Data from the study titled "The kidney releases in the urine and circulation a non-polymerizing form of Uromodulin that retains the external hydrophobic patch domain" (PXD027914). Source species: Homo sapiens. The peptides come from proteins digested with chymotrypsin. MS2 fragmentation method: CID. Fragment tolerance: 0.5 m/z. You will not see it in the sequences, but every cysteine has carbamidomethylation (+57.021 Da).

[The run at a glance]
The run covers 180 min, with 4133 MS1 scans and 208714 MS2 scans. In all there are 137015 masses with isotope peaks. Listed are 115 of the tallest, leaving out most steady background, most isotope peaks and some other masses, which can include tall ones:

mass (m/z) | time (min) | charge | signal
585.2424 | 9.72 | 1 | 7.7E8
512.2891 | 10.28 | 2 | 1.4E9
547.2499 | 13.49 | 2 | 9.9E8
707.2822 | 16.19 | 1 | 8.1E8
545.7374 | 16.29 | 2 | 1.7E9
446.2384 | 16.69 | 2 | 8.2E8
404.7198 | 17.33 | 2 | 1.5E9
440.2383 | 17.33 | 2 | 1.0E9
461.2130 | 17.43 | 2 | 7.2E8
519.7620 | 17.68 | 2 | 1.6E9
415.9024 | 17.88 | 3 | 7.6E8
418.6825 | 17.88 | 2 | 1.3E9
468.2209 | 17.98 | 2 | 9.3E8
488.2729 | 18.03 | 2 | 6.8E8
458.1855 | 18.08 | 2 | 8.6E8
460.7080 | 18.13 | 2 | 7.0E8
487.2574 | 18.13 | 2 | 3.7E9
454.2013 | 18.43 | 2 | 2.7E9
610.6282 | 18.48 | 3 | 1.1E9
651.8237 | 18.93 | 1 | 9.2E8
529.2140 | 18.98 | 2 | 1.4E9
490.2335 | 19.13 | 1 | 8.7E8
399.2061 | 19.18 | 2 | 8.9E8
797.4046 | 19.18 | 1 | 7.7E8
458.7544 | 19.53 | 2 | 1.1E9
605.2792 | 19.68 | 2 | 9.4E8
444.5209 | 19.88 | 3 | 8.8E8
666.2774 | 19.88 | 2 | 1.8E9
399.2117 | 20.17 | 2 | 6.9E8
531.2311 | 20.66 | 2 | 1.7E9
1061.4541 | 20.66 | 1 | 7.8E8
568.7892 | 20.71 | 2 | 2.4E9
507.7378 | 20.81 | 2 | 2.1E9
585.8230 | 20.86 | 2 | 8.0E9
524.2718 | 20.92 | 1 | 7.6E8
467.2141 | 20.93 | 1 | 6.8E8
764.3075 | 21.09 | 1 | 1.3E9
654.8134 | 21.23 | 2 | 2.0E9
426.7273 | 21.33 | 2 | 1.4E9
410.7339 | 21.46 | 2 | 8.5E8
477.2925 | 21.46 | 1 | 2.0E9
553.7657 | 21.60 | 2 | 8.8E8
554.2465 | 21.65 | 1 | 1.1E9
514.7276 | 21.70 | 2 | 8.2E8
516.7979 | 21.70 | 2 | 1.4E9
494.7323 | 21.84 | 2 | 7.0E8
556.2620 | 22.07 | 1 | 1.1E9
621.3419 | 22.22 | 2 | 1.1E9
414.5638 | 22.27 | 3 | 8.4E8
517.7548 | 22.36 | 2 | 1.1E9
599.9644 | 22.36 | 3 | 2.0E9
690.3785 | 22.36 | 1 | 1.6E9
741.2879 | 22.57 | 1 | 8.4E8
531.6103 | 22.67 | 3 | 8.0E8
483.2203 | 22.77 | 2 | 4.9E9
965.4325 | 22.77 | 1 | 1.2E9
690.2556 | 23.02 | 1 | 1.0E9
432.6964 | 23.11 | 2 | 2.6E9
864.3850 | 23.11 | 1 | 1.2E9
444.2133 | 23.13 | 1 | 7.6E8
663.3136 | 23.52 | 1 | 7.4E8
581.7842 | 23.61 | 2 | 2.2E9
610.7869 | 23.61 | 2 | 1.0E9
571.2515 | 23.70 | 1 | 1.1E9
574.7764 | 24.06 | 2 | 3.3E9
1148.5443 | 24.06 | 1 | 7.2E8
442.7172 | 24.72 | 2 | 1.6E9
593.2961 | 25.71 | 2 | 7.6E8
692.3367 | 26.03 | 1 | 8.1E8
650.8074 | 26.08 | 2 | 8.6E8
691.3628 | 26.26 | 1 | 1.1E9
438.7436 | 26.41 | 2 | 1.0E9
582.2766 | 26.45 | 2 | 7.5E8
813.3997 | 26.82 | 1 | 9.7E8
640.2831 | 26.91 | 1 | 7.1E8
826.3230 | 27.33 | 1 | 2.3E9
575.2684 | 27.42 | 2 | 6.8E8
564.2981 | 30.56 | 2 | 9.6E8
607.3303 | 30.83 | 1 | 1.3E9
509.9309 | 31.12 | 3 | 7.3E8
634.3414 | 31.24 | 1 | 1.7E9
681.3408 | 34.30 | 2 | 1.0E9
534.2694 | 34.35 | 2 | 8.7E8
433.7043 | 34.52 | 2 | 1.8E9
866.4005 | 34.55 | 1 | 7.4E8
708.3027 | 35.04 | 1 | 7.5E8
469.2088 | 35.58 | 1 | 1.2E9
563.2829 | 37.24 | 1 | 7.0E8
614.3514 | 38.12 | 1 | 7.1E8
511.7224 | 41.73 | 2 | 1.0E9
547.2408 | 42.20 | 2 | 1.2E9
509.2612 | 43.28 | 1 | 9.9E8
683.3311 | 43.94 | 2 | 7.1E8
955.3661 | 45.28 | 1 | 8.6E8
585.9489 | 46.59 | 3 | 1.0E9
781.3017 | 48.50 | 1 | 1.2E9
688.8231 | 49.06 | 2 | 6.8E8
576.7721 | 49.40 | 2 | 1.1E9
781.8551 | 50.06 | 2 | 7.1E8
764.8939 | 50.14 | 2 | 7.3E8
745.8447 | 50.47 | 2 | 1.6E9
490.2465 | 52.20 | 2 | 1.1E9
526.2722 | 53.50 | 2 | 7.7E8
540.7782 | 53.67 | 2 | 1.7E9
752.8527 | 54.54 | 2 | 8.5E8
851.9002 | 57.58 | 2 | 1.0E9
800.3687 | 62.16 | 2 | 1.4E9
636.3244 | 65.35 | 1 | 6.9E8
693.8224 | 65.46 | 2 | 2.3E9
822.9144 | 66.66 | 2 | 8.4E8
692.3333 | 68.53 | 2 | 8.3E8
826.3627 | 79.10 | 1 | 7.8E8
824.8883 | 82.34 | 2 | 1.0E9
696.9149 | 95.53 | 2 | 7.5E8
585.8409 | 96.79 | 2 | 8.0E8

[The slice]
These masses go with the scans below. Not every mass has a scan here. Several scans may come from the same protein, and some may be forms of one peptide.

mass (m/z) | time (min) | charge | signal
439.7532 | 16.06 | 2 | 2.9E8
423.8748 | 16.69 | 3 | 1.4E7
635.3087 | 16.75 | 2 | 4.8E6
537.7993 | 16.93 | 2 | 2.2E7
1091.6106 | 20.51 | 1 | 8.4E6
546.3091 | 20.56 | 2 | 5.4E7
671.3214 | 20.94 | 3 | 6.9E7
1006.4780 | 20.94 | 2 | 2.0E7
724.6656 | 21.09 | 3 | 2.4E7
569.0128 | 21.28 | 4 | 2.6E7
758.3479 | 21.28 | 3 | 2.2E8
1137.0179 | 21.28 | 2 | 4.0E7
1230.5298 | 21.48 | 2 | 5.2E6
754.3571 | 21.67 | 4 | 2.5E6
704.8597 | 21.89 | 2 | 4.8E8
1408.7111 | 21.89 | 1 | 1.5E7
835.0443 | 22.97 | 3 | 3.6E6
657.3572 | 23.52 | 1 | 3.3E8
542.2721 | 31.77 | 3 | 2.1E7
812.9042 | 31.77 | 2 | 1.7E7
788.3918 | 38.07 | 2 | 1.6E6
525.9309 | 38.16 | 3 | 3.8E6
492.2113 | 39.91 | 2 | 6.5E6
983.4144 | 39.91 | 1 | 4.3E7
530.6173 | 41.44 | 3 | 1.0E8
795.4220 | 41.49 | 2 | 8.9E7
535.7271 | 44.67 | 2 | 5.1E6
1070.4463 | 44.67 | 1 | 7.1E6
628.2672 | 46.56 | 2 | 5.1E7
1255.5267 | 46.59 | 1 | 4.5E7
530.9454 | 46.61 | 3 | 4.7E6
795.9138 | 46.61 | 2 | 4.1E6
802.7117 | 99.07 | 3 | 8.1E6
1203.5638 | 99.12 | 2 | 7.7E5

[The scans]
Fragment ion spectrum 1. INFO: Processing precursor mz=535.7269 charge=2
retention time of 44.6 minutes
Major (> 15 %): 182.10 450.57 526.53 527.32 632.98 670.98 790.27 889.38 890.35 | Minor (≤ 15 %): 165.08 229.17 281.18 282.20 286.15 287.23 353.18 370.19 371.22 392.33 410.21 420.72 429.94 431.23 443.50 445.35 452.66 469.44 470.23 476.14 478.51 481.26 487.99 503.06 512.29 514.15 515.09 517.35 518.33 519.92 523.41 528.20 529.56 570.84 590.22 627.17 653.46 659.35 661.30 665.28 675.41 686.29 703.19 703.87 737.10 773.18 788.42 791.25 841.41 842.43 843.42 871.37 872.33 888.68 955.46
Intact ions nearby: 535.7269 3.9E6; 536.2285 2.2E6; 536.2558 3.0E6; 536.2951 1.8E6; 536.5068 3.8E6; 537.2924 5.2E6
Likeliest peptide: SLDCNAEVY
Conf.: 0.99
Protein: Kininogen-1 (KNG1, P01042)
Identified fragments: [(182.10, "y1"), (281.18, "y2"), (410.21, "y3"), (481.26, "y4"), (476.14, "b4"), (590.22, "b5"), (661.30, "b6"), (790.27, "b7"), (889.38, "b8"), (871.37, "b8-H2O"), (526.53, "precursor-H2O^2+"), (791.25, "b7 13C"), (890.35, "b8 13C")]

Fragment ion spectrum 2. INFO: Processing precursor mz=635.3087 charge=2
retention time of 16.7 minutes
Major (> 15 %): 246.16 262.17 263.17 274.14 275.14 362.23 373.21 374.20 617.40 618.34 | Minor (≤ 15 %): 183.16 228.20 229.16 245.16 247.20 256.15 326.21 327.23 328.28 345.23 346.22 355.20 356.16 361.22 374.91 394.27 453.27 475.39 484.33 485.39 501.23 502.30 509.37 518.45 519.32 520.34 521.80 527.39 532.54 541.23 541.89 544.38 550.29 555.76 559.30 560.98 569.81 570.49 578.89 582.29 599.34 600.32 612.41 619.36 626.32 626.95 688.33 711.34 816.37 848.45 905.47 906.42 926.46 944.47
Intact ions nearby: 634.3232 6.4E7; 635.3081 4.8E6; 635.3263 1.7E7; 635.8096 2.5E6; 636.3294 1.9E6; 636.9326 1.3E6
Likeliest peptide: GLGHGHEQQHGL
Conf.: 0.90
Protein: Kininogen-1 (KNG1, P01042)
Identified fragments: [(326.21, "y3"), (582.29, "y5"), (711.34, "y6"), (356.16, "y6^2+"), (848.45, "y7"), (905.47, "y8"), (521.80, "y9^2+"), (550.29, "y10^2+"), (228.20, "b3"), (559.30, "b6"), (688.33, "b7"), (816.37, "b8"), (944.47, "b9"), (541.23, "b6-H2O or b10^2+"), (626.32, "precursor-H2O^2+"), (906.42, "y8 13C")]

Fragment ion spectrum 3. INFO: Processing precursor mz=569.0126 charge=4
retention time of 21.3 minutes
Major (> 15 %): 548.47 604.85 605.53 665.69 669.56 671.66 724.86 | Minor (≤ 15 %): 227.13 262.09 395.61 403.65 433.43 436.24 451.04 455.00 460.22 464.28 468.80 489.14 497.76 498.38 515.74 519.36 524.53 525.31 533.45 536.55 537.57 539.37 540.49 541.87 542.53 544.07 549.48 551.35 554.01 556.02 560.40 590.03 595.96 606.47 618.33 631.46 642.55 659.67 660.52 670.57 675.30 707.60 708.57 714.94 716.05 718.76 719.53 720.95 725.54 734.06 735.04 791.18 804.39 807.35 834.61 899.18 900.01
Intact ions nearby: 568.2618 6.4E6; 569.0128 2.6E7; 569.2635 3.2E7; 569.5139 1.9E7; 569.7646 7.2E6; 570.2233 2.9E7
Likeliest peptide: TCSKESNEELTESCETKKL
Conf.: 0.99
Protein: Kininogen-1 (KNG1, P01042)
Identified fragments: [(548.47, "y9^2+"), (604.85, "y10^2+"), (669.56, "y11^2+"), (734.06, "y12^2+"), (834.61, "y14^2+"), (671.66, "y17^3+"), (262.09, "b2"), (675.30, "b6-H2O"), (724.86, "y18^3+ or y12-H2O^2+")]

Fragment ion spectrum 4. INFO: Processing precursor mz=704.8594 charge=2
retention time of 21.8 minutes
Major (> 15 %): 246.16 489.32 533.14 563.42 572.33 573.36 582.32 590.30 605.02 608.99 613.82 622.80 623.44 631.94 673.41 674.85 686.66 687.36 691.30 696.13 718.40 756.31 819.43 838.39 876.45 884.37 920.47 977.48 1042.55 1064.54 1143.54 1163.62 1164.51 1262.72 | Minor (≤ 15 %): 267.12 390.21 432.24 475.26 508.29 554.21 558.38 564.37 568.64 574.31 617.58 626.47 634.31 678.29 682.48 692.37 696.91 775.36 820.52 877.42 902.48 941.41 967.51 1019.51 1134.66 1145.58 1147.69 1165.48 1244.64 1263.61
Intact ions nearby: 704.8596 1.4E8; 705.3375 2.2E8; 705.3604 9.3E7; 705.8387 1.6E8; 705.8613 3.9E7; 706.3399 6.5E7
Likeliest peptide: TCKVTQGTTSVVQ
Conf.: 0.99
Identified fragments: [(246.16, "y2"), (432.24, "y4"), (634.31, "y6"), (691.30, "y7"), (819.43, "y8"), (920.47, "y9"), (1019.51, "y10"), (1147.69, "y11"), (390.21, "b3"), (489.32, "b4"), (590.30, "b5"), (718.40, "b6"), (775.36, "b7"), (876.45, "b8"), (977.48, "b9"), (1064.54, "b10"), (1163.62, "b11"), (582.32, "b11^2+"), (1262.72, "b12"), (631.94, "b12^2+"), (673.41, "y7-H2O"), (902.48, "y9-H2O"), (572.33, "b5-H2O"), (1145.58, "b11-H2O"), (1244.64, "b12-H2O"), (696.13, "precursor-H2O^2+"), (573.36, "b5-H2O 13C"), (692.37, "y7 13C"), (820.52, "y8 13C"), (877.42, "b8 13C"), (1164.51, "b11 13C"), (1263.61, "b12 13C")]

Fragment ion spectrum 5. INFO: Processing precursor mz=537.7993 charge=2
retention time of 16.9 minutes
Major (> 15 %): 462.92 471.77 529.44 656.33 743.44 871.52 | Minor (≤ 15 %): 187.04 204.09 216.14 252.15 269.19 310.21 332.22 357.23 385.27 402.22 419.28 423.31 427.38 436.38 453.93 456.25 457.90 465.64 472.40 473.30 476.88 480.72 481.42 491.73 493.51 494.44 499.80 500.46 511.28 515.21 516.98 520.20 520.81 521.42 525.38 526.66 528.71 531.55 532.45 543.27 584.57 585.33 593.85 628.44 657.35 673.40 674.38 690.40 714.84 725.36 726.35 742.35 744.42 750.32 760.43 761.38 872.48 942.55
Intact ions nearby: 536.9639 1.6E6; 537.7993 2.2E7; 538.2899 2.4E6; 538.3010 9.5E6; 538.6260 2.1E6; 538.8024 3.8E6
Likeliest peptide: unassigned

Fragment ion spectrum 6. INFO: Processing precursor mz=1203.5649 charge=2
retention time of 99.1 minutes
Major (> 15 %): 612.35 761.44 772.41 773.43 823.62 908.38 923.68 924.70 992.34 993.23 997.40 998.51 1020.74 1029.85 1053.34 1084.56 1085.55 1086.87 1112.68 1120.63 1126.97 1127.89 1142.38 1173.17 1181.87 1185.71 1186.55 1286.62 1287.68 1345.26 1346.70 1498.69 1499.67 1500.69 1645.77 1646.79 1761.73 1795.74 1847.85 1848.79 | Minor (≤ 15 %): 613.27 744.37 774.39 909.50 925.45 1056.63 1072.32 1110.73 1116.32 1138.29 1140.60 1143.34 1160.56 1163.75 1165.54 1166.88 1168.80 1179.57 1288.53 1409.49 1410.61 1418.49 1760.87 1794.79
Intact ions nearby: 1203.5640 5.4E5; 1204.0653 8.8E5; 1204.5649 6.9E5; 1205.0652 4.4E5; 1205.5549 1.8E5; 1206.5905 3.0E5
Likeliest peptide: SFNPISDFPDTTSPKCPGRPW
Conf.: 0.99
Protein: Kininogen-1 (KNG1, P01042)
Identified fragments: [(612.35, "y5"), (772.41, "y6"), (997.40, "y8"), (1084.56, "y9"), (1185.71, "y10"), (1286.62, "y11"), (1498.69, "y13"), (1645.77, "y14"), (823.62, "y14^2+"), (1760.87, "y15"), (1847.85, "y16"), (924.70, "y16^2+"), (1029.85, "y18^2+"), (1086.87, "y19^2+"), (761.44, "b7"), (908.38, "b8"), (1120.63, "b10"), (1409.49, "b13"), (1794.79, "b16"), (744.37, "b7-NH3"), (613.27, "y5 13C"), (773.43, "y6 13C"), (909.50, "b8 13C"), (998.51, "y8 13C"), (1085.55, "y9 13C"), (1186.55, "y10 13C"), (1287.68, "y11 13C"), (1410.61, "b13 13C"), (1499.67, "y13 13C"), (1646.79, "y14 13C"), (1761.73, "y15 13C"), (1795.74, "b16 13C"), (1848.79, "y16 13C")]

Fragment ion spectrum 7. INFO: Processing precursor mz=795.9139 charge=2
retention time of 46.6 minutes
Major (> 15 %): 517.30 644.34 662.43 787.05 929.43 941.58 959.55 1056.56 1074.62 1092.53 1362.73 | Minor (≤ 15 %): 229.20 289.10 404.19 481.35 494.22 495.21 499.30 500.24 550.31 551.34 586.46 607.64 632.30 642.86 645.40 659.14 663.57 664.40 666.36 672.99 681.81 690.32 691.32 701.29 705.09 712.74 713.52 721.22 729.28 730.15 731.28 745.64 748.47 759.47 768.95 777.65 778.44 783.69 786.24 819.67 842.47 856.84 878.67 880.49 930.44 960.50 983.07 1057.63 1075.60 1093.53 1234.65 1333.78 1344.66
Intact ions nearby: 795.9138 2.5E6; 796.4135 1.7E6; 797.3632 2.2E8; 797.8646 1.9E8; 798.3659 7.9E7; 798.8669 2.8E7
Likeliest peptide: EKKIYPTVN(+0.98)CQPL
Conf.: 0.99
Protein: Kininogen-1 (KNG1, P01042)
Identified fragments: [(229.20, "y2"), (517.30, "y4"), (632.30, "y5"), (731.28, "y6"), (929.43, "y8"), (1092.53, "y9"), (1333.78, "y11"), (662.43, "b5"), (759.47, "b6"), (959.55, "b8"), (1074.62, "b9"), (1234.65, "b10"), (1362.73, "b11"), (481.35, "b4-H2O"), (644.34, "b5-H2O"), (842.47, "b7-H2O"), (941.58, "b8-H2O"), (1056.56, "b9-H2O"), (1344.66, "b11-H2O"), (787.05, "precursor-H2O^2+"), (663.57, "b5 13C"), (930.44, "y8 13C"), (960.50, "b8 13C"), (1075.60, "b9 13C"), (1093.53, "y9 13C")]

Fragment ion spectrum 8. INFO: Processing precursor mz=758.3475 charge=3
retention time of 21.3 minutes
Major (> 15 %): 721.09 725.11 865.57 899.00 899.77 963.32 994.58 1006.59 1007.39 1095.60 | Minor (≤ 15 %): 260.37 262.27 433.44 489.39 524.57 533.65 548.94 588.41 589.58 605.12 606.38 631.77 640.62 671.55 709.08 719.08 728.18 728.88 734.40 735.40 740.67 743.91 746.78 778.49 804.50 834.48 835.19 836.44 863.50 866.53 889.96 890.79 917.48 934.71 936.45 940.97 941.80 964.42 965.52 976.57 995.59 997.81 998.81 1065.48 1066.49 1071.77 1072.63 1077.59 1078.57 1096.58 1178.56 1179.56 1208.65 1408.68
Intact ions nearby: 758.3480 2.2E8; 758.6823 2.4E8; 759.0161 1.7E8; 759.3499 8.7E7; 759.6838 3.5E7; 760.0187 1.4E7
Same neutral mass as scan 3, in a different charge state and at about the same time. The peaks in common include scan 3's b2, y10^2+ and y14^2+.
Likeliest peptide: TCSKESNEELTESCETKKL
Conf.: 0.99
Protein: Kininogen-1 (KNG1, P01042)
Identified fragments: [(260.37, "y2"), (489.39, "y4"), (778.49, "y6"), (865.57, "y7"), (433.44, "y7^2+"), (994.58, "y8"), (1095.60, "y9"), (1208.65, "y10"), (605.12, "y10^2+"), (834.48, "y14^2+"), (899.00, "y15^2+"), (963.32, "y16^2+"), (1006.59, "y17^2+"), (262.27, "b2"), (606.38, "b5"), (936.45, "b8"), (1065.48, "b9"), (533.65, "b9^2+"), (1178.56, "b10"), (1408.68, "b12"), (1007.39, "b17^2+"), (1071.77, "b18^2+"), (976.57, "y8-H2O"), (889.96, "y15-H2O^2+"), (588.41, "b5-H2O"), (725.11, "y12-H2O^2+ or y18^3+"), (866.53, "y7 13C"), (995.59, "y8 13C"), (1066.49, "b9 13C"), (1096.58, "y9 13C"), (1179.56, "b10 13C")]

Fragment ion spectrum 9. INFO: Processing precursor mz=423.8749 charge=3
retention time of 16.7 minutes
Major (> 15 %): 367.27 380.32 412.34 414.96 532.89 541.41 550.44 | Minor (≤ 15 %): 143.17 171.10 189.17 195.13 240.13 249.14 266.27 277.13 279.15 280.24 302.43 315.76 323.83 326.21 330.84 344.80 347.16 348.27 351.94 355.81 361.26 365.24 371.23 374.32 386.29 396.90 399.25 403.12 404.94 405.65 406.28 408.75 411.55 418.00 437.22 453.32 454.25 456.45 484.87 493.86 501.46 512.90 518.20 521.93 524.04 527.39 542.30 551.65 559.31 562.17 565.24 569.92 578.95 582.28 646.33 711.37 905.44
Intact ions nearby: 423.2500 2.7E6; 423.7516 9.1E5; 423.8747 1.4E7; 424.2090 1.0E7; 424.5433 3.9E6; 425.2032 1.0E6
The same neutral mass as scan 2, at another charge and at about the same time. The peaks in common include that scan's b6, y3, y8, y9^2+ and y10^2+.
Likeliest peptide: GLGHGHEQQHGL
Conf.: 0.99
Protein: Kininogen-1 (KNG1, P01042)
Identified fragments: [(189.17, "y2"), (326.21, "y3"), (905.44, "y8"), (453.32, "y8^2+"), (521.93, "y9^2+"), (550.44, "y10^2+"), (367.27, "y10^3+"), (559.31, "b6"), (280.24, "b6^2+"), (344.80, "b7^2+"), (408.75, "b8^2+"), (569.92, "b11^2+"), (380.32, "b11^3+"), (143.17, "a2"), (541.41, "b10^2+ or y10-H2O^2+"), (418.00, "precursor-H2O^3+")]

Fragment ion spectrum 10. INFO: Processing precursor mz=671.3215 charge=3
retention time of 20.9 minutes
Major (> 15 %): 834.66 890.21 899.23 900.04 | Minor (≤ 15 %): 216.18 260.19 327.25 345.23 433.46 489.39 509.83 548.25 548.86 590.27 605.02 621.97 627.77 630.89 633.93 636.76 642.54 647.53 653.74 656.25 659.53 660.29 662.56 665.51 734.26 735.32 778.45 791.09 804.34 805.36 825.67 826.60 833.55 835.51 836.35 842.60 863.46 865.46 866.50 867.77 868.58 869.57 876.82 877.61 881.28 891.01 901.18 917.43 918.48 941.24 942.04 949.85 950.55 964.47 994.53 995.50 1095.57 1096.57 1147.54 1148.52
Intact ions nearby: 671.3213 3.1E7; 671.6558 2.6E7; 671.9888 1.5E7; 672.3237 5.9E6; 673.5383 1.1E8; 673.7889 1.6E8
Against scan 8, this peptide measures about 261.08 Da lighter. The peaks in common include scan 8's y4, y6, y7, y8, y9, y10^2+, y14^2+ and y15^2+. Moved by the same mass, divided by the ion's charge: scan 8's b5 to 345.23 (b3 here), b9 to 804.34 (b7 here), b10 to 917.43 (b8 here), b12 to 1147.54 (b10 here), b17^2+ to 876.82 (b15^2+ here).
Likeliest peptide: SKESNEELTESCETKKL
Conf.: 0.99
Protein: Kininogen-1 (KNG1, P01042)
Identified fragments: [(260.19, "y2"), (489.39, "y4"), (778.45, "y6"), (865.46, "y7"), (994.53, "y8"), (1095.57, "y9"), (605.02, "y10^2+"), (791.09, "y13^2+"), (834.66, "y14^2+"), (899.23, "y15^2+"), (216.18, "b2"), (345.23, "b3"), (804.34, "b7"), (917.43, "b8"), (1147.54, "b10"), (876.82, "b15^2+"), (941.24, "b16^2+"), (890.21, "y15-H2O^2+"), (805.36, "b7 13C"), (866.50, "y7 13C"), (918.48, "b8 13C"), (995.50, "y8 13C"), (1096.57, "y9 13C"), (1148.52, "b10 13C")]

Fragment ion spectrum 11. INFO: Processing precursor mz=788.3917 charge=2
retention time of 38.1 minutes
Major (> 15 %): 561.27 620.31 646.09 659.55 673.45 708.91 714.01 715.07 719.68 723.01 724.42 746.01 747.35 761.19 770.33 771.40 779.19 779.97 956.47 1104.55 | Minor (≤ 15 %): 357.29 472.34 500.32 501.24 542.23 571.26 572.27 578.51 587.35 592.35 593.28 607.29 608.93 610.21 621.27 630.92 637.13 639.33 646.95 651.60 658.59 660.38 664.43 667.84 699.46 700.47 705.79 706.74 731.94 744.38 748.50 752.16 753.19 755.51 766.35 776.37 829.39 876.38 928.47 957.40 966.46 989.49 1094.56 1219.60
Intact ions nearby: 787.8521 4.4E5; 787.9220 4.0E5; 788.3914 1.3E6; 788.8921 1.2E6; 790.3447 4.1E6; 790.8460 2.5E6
Likeliest peptide: KLDDDLEHQGGHVL
Conf.: 0.99
Protein: Kininogen-1 (KNG1, P01042)
Identified fragments: [(747.35, "y7"), (876.38, "y8"), (989.49, "y9"), (1104.55, "y10"), (1219.60, "y11"), (667.84, "y12^2+"), (724.42, "y13^2+"), (357.29, "b3"), (472.34, "b4"), (587.35, "b5"), (829.39, "b7"), (966.46, "b8"), (1094.56, "b9"), (673.45, "b12^2+"), (723.01, "b13^2+"), (592.35, "y6-H2O"), (610.21, "y6 or y11^2+"), (779.19, "precursor-H2O^2+"), (748.50, "y7 13C")]

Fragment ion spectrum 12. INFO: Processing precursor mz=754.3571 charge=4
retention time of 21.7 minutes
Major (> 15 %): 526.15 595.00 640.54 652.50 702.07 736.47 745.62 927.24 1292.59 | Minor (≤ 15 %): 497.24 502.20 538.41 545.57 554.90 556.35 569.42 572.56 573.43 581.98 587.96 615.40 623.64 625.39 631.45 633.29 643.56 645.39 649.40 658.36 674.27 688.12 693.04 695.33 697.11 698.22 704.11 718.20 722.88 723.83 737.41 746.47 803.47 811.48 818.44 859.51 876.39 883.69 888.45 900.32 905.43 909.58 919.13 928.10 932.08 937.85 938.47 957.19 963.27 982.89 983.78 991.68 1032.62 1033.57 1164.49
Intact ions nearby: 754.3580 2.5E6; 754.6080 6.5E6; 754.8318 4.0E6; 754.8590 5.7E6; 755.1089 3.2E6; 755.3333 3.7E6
Likeliest peptide: VARETTCSKESNEELTESCETKKLGQ
Conf.: 0.99
Protein: Kininogen-1 (KNG1, P01042)
Identified fragments: [(573.43, "y5"), (674.27, "y6"), (803.47, "y7"), (883.69, "y15^2+"), (927.24, "y16^2+"), (991.68, "y17^2+"), (658.36, "b6"), (818.44, "b7"), (905.43, "b8"), (581.98, "b10^2+"), (625.39, "b11^2+"), (811.48, "b14^2+"), (900.32, "b23^3+"), (556.35, "y5-NH3"), (888.45, "b8-NH3")]

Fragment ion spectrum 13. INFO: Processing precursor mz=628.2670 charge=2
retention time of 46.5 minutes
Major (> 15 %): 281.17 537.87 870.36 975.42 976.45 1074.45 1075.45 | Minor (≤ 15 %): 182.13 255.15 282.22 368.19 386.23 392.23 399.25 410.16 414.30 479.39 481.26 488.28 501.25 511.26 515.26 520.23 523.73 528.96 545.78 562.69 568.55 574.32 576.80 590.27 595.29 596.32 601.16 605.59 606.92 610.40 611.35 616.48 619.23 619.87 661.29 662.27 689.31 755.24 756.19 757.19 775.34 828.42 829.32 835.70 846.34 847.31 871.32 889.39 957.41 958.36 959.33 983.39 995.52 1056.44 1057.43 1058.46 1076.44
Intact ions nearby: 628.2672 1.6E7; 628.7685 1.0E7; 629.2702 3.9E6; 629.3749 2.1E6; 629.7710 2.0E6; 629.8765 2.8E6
Against scan 1, this peptide measures about 185.08 Da heavier. Shared peaks include scan 1's y1, y2, y3 and y4. Moved by the same mass: that scan's b4 to 661.29 (b6 here), b5 to 775.34 (b7 here), b6 to 846.34 (b8 here), b7 to 975.42 (b9 here), b8 to 1074.45 (b10 here).
Likeliest peptide: GQSLDCNAEVY
Conf.: 0.99
Protein: Kininogen-1 (KNG1, P01042)
Identified fragments: [(182.13, "y1"), (281.17, "y2"), (410.16, "y3"), (481.26, "y4"), (595.29, "y5"), (755.24, "y6"), (870.36, "y7"), (386.23, "b4"), (501.25, "b5"), (661.29, "b6"), (775.34, "b7"), (846.34, "b8"), (975.42, "b9"), (1074.45, "b10"), (255.15, "b3-H2O"), (368.19, "b4-H2O"), (829.32, "b8-NH3"), (957.41, "b9-H2O"), (958.36, "b9-NH3"), (1056.44, "b10-H2O"), (1057.43, "b10-NH3"), (619.23, "precursor-H2O^2+"), (596.32, "y5 13C"), (662.27, "b6 13C"), (756.19, "y6 13C"), (847.31, "b8 13C"), (871.32, "y7 13C"), (959.33, "b9-NH3 13C"), (976.45, "b9 13C"), (1058.46, "b10-NH3 13C"), (1075.45, "b10 13C")]

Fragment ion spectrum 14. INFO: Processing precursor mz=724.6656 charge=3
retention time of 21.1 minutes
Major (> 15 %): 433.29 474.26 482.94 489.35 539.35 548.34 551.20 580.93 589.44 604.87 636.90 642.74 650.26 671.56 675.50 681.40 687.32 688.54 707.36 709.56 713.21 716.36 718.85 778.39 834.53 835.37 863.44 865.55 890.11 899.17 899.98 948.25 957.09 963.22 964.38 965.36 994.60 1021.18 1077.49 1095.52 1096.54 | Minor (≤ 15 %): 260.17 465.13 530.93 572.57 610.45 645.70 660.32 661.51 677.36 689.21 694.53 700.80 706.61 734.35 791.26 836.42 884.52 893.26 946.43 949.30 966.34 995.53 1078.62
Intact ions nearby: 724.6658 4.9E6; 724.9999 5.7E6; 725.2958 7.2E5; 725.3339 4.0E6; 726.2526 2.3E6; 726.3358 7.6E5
Relative to scan 8, this peptide measures about 101.05 Da lighter. Shared peaks include that scan's y7, y7^2+, y8, y9, y10^2+, y14^2+, y15^2+ and y16^2+. Shifted by that mass, divided by the ion's charge: that scan's b9 to 964.38 (b8 here), b9^2+ to 482.94 (b8^2+ here), b10 to 1077.49 (b9 here), b17^2+ to 957.09 (b16^2+ here), b18^2+ to 1021.18 (b17^2+ here).
Likeliest peptide: CSKESNEELTESCETKKL
Conf.: 0.99
Protein: Kininogen-1 (KNG1, P01042)
Identified fragments: [(260.17, "y2"), (489.35, "y4"), (778.39, "y6"), (865.55, "y7"), (433.29, "y7^2+"), (994.60, "y8"), (1095.52, "y9"), (548.34, "y9^2+"), (604.87, "y10^2+"), (734.35, "y12^2+"), (834.53, "y14^2+"), (899.17, "y15^2+"), (963.22, "y16^2+"), (964.38, "b8"), (482.94, "b8^2+"), (1077.49, "b9"), (957.09, "b16^2+"), (1021.18, "b17^2+"), (946.43, "b8-H2O"), (580.93, "b10-H2O^2+"), (539.35, "b9^2+ or y9-H2O^2+"), (718.85, "precursor-H2O^3+"), (965.36, "b8 13C"), (995.53, "y8 13C"), (1078.62, "b9 13C"), (1096.54, "y9 13C")]

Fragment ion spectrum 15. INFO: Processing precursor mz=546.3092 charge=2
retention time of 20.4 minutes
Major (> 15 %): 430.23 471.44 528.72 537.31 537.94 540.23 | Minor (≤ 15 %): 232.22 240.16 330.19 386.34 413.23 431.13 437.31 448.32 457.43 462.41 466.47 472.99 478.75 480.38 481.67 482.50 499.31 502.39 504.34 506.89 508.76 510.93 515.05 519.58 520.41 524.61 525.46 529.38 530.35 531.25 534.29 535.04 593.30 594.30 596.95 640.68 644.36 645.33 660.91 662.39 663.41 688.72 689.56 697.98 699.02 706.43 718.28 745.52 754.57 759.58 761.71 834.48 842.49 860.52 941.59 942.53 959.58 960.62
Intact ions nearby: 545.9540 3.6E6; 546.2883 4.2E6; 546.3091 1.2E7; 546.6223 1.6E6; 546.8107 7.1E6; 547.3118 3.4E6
Against scan 7, the neutral mass is about 499.21 Da lighter. The peaks in common include scan 7's b5 and b8. Shifted by that mass: scan 7's y6 to 232.22 (y2 here), y8 to 430.23 (y4 here), y9 to 593.30 (y5 here), y11 to 834.48 (y7 here).
Likeliest peptide: EKKIYPTVN
Conf.: 0.99
Protein: Kininogen-1 (KNG1, P01042)
Identified fragments: [(232.22, "y2"), (430.23, "y4"), (593.30, "y5"), (706.43, "y6"), (834.48, "y7"), (481.67, "y8^2+"), (499.31, "b4"), (662.39, "b5"), (860.52, "b7"), (959.58, "b8"), (480.38, "b8^2+"), (413.23, "y4-NH3"), (240.16, "b2-H2O"), (644.36, "b5-H2O"), (842.49, "b7-H2O"), (941.59, "b8-H2O"), (537.31, "precursor-H2O^2+"), (431.13, "y4 13C"), (594.30, "y5 13C"), (663.41, "b5 13C"), (960.62, "b8 13C")]

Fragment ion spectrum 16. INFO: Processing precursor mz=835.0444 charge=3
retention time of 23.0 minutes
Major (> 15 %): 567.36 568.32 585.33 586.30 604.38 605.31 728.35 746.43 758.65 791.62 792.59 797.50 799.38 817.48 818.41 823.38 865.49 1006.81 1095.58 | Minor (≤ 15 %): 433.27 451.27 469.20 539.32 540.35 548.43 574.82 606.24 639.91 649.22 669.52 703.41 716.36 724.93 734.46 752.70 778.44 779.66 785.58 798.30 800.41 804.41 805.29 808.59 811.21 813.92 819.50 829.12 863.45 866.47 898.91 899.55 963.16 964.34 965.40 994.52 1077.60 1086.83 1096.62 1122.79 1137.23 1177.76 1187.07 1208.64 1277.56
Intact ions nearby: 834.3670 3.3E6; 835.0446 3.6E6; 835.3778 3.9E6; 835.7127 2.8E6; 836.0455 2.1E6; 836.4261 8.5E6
Relative to scan 3, this peptide measures about 230.09 Da heavier. The peaks in common include scan 3's y9^2+, y10^2+ and y11^2+.
Likeliest peptide: ETTCSKESNEELTESCETKKL
Conf.: 0.99
Protein: Kininogen-1 (KNG1, P01042)
Identified fragments: [(778.44, "y6"), (865.49, "y7"), (433.27, "y7^2+"), (994.52, "y8"), (1095.58, "y9"), (548.43, "y9^2+"), (1208.64, "y10"), (605.31, "y10^2+"), (669.52, "y11^2+"), (898.91, "y15^2+"), (963.16, "y16^2+"), (1006.81, "y17^2+"), (1086.83, "y18^2+"), (1137.23, "y19^2+"), (758.65, "y19^3+"), (863.45, "b15^2+"), (1122.79, "b19^2+"), (574.82, "b10-H2O^2+"), (1277.56, "b11-H2O"), (746.43, "b13-H2O^2+"), (1177.76, "b20-H2O^2+"), (829.12, "precursor-H2O^3+"), (866.47, "y7 13C"), (1096.62, "y9 13C")]

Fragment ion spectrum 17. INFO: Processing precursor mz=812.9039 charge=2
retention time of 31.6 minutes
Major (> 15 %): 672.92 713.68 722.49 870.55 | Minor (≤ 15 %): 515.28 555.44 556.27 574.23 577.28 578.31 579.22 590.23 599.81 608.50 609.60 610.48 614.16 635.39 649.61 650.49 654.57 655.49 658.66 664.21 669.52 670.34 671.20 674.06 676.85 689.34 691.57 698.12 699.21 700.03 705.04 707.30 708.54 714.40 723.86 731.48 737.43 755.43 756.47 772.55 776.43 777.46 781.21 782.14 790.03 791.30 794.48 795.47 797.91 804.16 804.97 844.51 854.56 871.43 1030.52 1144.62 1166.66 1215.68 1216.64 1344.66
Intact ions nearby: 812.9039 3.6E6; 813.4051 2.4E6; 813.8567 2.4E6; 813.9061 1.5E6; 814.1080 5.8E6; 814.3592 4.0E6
Compared with scan 13, the neutral mass is about 369.27 Da heavier. Recurring here: that scan's y6. Shifted by that mass: that scan's b5 to 870.55 (b8 here), b7 to 1144.62 (b10 here), b8 to 1215.68 (b11 here).
Likeliest peptide: KKLGQSLDCNAEVY
Conf.: 0.99
Protein: Kininogen-1 (KNG1, P01042)
Identified fragments: [(755.43, "y6"), (555.44, "b5"), (870.55, "b8"), (1144.62, "b10"), (1215.68, "b11"), (672.92, "b12^2+"), (722.49, "b13^2+"), (577.28, "y5-H2O"), (578.31, "y5-NH3"), (804.16, "precursor-H2O^2+"), (579.22, "y5-NH3 13C"), (756.47, "y6 13C"), (871.43, "b8 13C"), (1216.64, "b11 13C")]

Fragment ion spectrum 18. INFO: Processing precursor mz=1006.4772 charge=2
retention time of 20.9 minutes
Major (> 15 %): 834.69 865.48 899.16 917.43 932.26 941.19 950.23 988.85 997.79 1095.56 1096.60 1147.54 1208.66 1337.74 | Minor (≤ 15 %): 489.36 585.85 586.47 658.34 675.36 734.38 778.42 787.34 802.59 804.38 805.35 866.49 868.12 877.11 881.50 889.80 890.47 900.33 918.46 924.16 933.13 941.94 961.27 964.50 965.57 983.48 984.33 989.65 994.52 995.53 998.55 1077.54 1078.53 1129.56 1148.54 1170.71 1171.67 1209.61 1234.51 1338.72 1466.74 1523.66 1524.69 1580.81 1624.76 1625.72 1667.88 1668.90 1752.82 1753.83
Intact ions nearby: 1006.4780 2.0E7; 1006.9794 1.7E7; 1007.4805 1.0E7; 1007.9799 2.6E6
Same neutral mass as scan 10, in a different charge state and at about the same time. Recurring here: that scan's b16^2+, y4, y6, y7, y8, y9, y14^2+ and y15^2+.
Likeliest peptide: SKESNEELTESCETKKL
Conf.: 0.99
Protein: Kininogen-1 (KNG1, P01042)
Identified fragments: [(489.36, "y4"), (778.42, "y6"), (865.48, "y7"), (994.52, "y8"), (1095.56, "y9"), (1208.66, "y10"), (1337.74, "y11"), (1466.74, "y12"), (1580.81, "y13"), (1667.88, "y14"), (834.69, "y14^2+"), (899.16, "y15^2+"), (675.36, "b6"), (804.38, "b7"), (917.43, "b8"), (1147.54, "b10"), (1234.51, "b11"), (1523.66, "b13"), (1624.76, "b14"), (1752.82, "b15"), (941.19, "b16^2+"), (1077.54, "y9-H2O"), (658.34, "b6-NH3"), (787.34, "b7-NH3"), (1129.56, "b10-H2O"), (997.79, "precursor-H2O^2+"), (805.35, "b7 13C"), (866.49, "y7 13C"), (918.46, "b8 13C"), (995.53, "y8 13C"), (1096.60, "y9 13C"), (1148.54, "b10 13C"), (1209.61, "y10 13C"), (1338.72, "y11 13C"), (1524.69, "b13 13C"), (1625.72, "b14 13C"), (1668.90, "y14 13C"), (1753.83, "b15 13C")]

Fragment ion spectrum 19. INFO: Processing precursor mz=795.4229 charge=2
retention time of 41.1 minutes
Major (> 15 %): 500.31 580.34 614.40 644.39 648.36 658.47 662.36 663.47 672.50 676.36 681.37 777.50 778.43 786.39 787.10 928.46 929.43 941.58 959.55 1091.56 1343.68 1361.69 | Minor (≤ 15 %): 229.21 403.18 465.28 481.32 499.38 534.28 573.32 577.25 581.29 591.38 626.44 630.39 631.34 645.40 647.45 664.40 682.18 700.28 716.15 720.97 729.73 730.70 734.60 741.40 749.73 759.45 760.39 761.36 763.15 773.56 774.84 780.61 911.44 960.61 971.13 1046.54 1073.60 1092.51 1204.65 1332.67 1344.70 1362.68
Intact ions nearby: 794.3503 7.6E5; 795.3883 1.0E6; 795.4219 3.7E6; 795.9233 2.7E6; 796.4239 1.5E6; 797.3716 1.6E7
Relative to scan 7, the neutral mass is about 0.98 Da lighter. Recurring here: scan 7's b5, b6, b8 and y2.
Likeliest peptide: EKKIYPTVNCQPL
Conf.: 0.99
Protein: Kininogen-1 (KNG1, P01042)
Identified fragments: [(229.21, "y2"), (631.34, "y5"), (928.46, "y8"), (1091.56, "y9"), (1204.65, "y10"), (1332.67, "y11"), (499.38, "b4"), (662.36, "b5"), (759.45, "b6"), (959.55, "b8"), (1361.69, "b11"), (681.37, "b11^2+"), (500.31, "y4-NH3"), (911.44, "y8-NH3"), (481.32, "b4-H2O"), (644.39, "b5-H2O"), (741.40, "b6-H2O"), (941.58, "b8-H2O"), (1343.68, "b11-H2O"), (786.39, "precursor-H2O^2+"), (663.47, "b5 13C"), (929.43, "y8 13C"), (960.61, "b8 13C"), (1092.51, "y9 13C"), (1362.68, "b11 13C")]

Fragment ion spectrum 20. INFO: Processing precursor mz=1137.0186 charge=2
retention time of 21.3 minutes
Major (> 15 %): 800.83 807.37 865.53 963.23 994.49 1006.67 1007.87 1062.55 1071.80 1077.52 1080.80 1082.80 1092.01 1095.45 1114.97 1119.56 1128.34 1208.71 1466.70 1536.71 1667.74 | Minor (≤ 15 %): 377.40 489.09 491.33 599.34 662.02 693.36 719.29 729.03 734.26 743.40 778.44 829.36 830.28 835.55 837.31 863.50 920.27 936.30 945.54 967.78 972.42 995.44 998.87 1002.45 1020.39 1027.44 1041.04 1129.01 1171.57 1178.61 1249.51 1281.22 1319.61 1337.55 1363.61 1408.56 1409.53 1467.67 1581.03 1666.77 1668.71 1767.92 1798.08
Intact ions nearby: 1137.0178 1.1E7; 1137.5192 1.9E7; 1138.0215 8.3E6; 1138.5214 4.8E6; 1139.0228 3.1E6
The same neutral mass as scan 8, in a different charge state and at about the same time. Shared peaks include that scan's b18^2+, y6, y7, y8, y9, y10, y16^2+ and y17^2+.
Likeliest peptide: TCSKESNEELTESCETKKL
Conf.: 0.99
Protein: Kininogen-1 (KNG1, P01042)
Identified fragments: [(778.44, "y6"), (865.53, "y7"), (994.49, "y8"), (1095.45, "y9"), (1208.71, "y10"), (1337.55, "y11"), (1466.70, "y12"), (1667.74, "y14"), (963.23, "y16^2+"), (1006.67, "y17^2+"), (693.36, "b6"), (807.37, "b7"), (936.30, "b8"), (1178.61, "b10"), (1408.56, "b12"), (1071.80, "b18^2+"), (1319.61, "y11-H2O"), (1077.52, "y9-H2O or y18-H2O^2+"), (1128.34, "precursor-H2O^2+"), (995.44, "y8 13C"), (1467.67, "y12 13C"), (1668.71, "y14 13C")]

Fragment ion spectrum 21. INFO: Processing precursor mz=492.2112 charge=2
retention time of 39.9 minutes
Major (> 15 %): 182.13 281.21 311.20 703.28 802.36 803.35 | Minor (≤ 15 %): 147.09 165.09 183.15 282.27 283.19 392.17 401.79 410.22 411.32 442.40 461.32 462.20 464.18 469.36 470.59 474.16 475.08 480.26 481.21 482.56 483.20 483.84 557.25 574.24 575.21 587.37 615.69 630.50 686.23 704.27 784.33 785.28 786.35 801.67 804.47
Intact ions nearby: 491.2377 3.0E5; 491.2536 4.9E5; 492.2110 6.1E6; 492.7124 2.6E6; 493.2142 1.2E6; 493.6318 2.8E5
Compared with scan 1, this peptide measures about 87.03 Da lighter. Recurring here: scan 1's y1, y2 and y3. Shifted by that mass: that scan's b6 to 574.24 (b5 here), b7 to 703.28 (b6 here), b8 to 802.36 (b7 here).
Likeliest peptide: LDCNAEVY
Conf.: 0.99
Protein: Kininogen-1 (KNG1, P01042)
Identified fragments: [(182.13, "y1"), (281.21, "y2"), (410.22, "y3"), (574.24, "b5"), (703.28, "b6"), (802.36, "b7"), (165.09, "y1-NH3"), (392.17, "y3-H2O"), (686.23, "b6-NH3"), (784.33, "b7-H2O"), (785.28, "b7-NH3"), (483.20, "precursor-H2O^2+"), (411.32, "y3 13C"), (575.21, "b5 13C"), (704.27, "b6 13C"), (786.35, "b7-NH3 13C"), (803.35, "b7 13C")]

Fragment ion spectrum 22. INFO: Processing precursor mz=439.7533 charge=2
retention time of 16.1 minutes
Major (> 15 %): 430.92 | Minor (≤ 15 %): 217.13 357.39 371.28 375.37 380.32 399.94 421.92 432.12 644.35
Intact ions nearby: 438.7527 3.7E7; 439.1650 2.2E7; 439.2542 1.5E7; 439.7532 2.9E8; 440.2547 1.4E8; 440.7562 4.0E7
Likeliest peptide: EKKIYPT
Conf.: 0.80
Protein: Kininogen-1 (KNG1, P01042), if the peptide is right
Identified fragments: [(217.13, "y2"), (380.32, "y3"), (644.35, "b5-H2O"), (371.28, "b6-H2O^2+"), (430.92, "precursor-H2O^2+")]

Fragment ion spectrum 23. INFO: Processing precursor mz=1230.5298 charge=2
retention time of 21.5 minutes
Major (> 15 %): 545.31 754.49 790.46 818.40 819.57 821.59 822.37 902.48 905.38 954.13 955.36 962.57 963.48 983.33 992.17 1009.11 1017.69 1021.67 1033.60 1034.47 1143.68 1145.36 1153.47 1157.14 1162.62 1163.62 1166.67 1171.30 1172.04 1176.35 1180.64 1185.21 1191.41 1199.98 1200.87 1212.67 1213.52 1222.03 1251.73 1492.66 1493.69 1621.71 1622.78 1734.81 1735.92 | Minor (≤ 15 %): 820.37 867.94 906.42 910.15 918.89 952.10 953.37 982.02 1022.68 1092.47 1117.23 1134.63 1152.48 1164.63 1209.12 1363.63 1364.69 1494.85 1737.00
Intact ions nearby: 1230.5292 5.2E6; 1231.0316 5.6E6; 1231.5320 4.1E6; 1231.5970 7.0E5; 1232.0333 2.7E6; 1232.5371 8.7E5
Likeliest peptide: VARETTCSKESNEELTESCET
Conf.: 0.99
Protein: Kininogen-1 (KNG1, P01042)
Identified fragments: [(818.40, "b7"), (905.38, "b8"), (1033.60, "b9"), (1162.62, "b10"), (1363.63, "b12"), (1492.66, "b13"), (1621.71, "b14"), (1734.81, "b15"), (867.94, "b15^2+"), (1171.30, "b20^2+"), (790.46, "a7"), (906.42, "b8 13C"), (1034.47, "b9 13C"), (1163.62, "b10 13C"), (1493.69, "b13 13C"), (1622.78, "b14 13C"), (1735.92, "b15 13C")]

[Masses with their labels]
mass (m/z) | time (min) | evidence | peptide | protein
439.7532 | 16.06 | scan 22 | EKKIYPT (uncertain) | KNG1, if the peptide is right
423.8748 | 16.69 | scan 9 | GLGHGHEQQHGL | KNG1
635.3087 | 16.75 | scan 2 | GLGHGHEQQHGL | KNG1
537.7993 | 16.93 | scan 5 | not assigned | -
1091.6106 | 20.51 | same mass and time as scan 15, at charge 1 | EKKIYPTVN | KNG1
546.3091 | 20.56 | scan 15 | EKKIYPTVN | KNG1
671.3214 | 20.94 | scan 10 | SKESNEELTESCETKKL | KNG1
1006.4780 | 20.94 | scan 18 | SKESNEELTESCETKKL | KNG1
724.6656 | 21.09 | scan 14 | CSKESNEELTESCETKKL | KNG1
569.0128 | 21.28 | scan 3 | TCSKESNEELTESCETKKL | KNG1
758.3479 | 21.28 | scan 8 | TCSKESNEELTESCETKKL | KNG1
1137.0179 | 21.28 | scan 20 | TCSKESNEELTESCETKKL | KNG1
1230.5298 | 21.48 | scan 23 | VARETTCSKESNEELTESCET | KNG1
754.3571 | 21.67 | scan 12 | VARETTCSKESNEELTESCETKKLGQ | KNG1
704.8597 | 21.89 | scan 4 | TCKVTQGTTSVVQ | -
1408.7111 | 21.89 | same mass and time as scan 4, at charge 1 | TCKVTQGTTSVVQ | -
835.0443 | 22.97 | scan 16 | ETTCSKESNEELTESCETKKL | KNG1
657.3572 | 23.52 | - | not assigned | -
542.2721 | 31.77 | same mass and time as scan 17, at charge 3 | KKLGQSLDCNAEVY | KNG1
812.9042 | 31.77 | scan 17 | KKLGQSLDCNAEVY | KNG1
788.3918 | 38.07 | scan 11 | KLDDDLEHQGGHVL | KNG1
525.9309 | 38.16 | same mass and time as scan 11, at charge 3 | KLDDDLEHQGGHVL | KNG1
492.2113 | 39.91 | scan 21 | LDCNAEVY | KNG1
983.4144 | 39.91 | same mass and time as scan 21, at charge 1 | LDCNAEVY | KNG1
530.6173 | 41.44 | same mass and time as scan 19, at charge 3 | EKKIYPTVNCQPL | KNG1
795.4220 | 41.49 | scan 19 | EKKIYPTVNCQPL | KNG1
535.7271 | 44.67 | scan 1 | SLDCNAEVY | KNG1
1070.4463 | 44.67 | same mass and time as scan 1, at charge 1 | SLDCNAEVY | KNG1
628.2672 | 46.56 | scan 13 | GQSLDCNAEVY | KNG1
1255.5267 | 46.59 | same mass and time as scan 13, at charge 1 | GQSLDCNAEVY | KNG1
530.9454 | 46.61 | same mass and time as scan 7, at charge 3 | EKKIYPTVN(+0.98)CQPL | KNG1
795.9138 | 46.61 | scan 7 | EKKIYPTVN(+0.98)CQPL | KNG1
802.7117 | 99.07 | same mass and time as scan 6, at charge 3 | SFNPISDFPDTTSPKCPGRPW | KNG1
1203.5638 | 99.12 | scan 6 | SFNPISDFPDTTSPKCPGRPW | KNG1

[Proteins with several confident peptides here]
- Scans 1, 2, 3, 6, 7, 8, 9, 10, 11, 12, 13, 14, 15, 16, 17, 18, 19, 20, 21 and 23: 15 peptides of Kininogen-1 (KNG1, P01042). These scans cover residues 322-356, 361-373, 460-471, 478-491 and 599-619 of its 644 residues. Scan 22 may belong here too.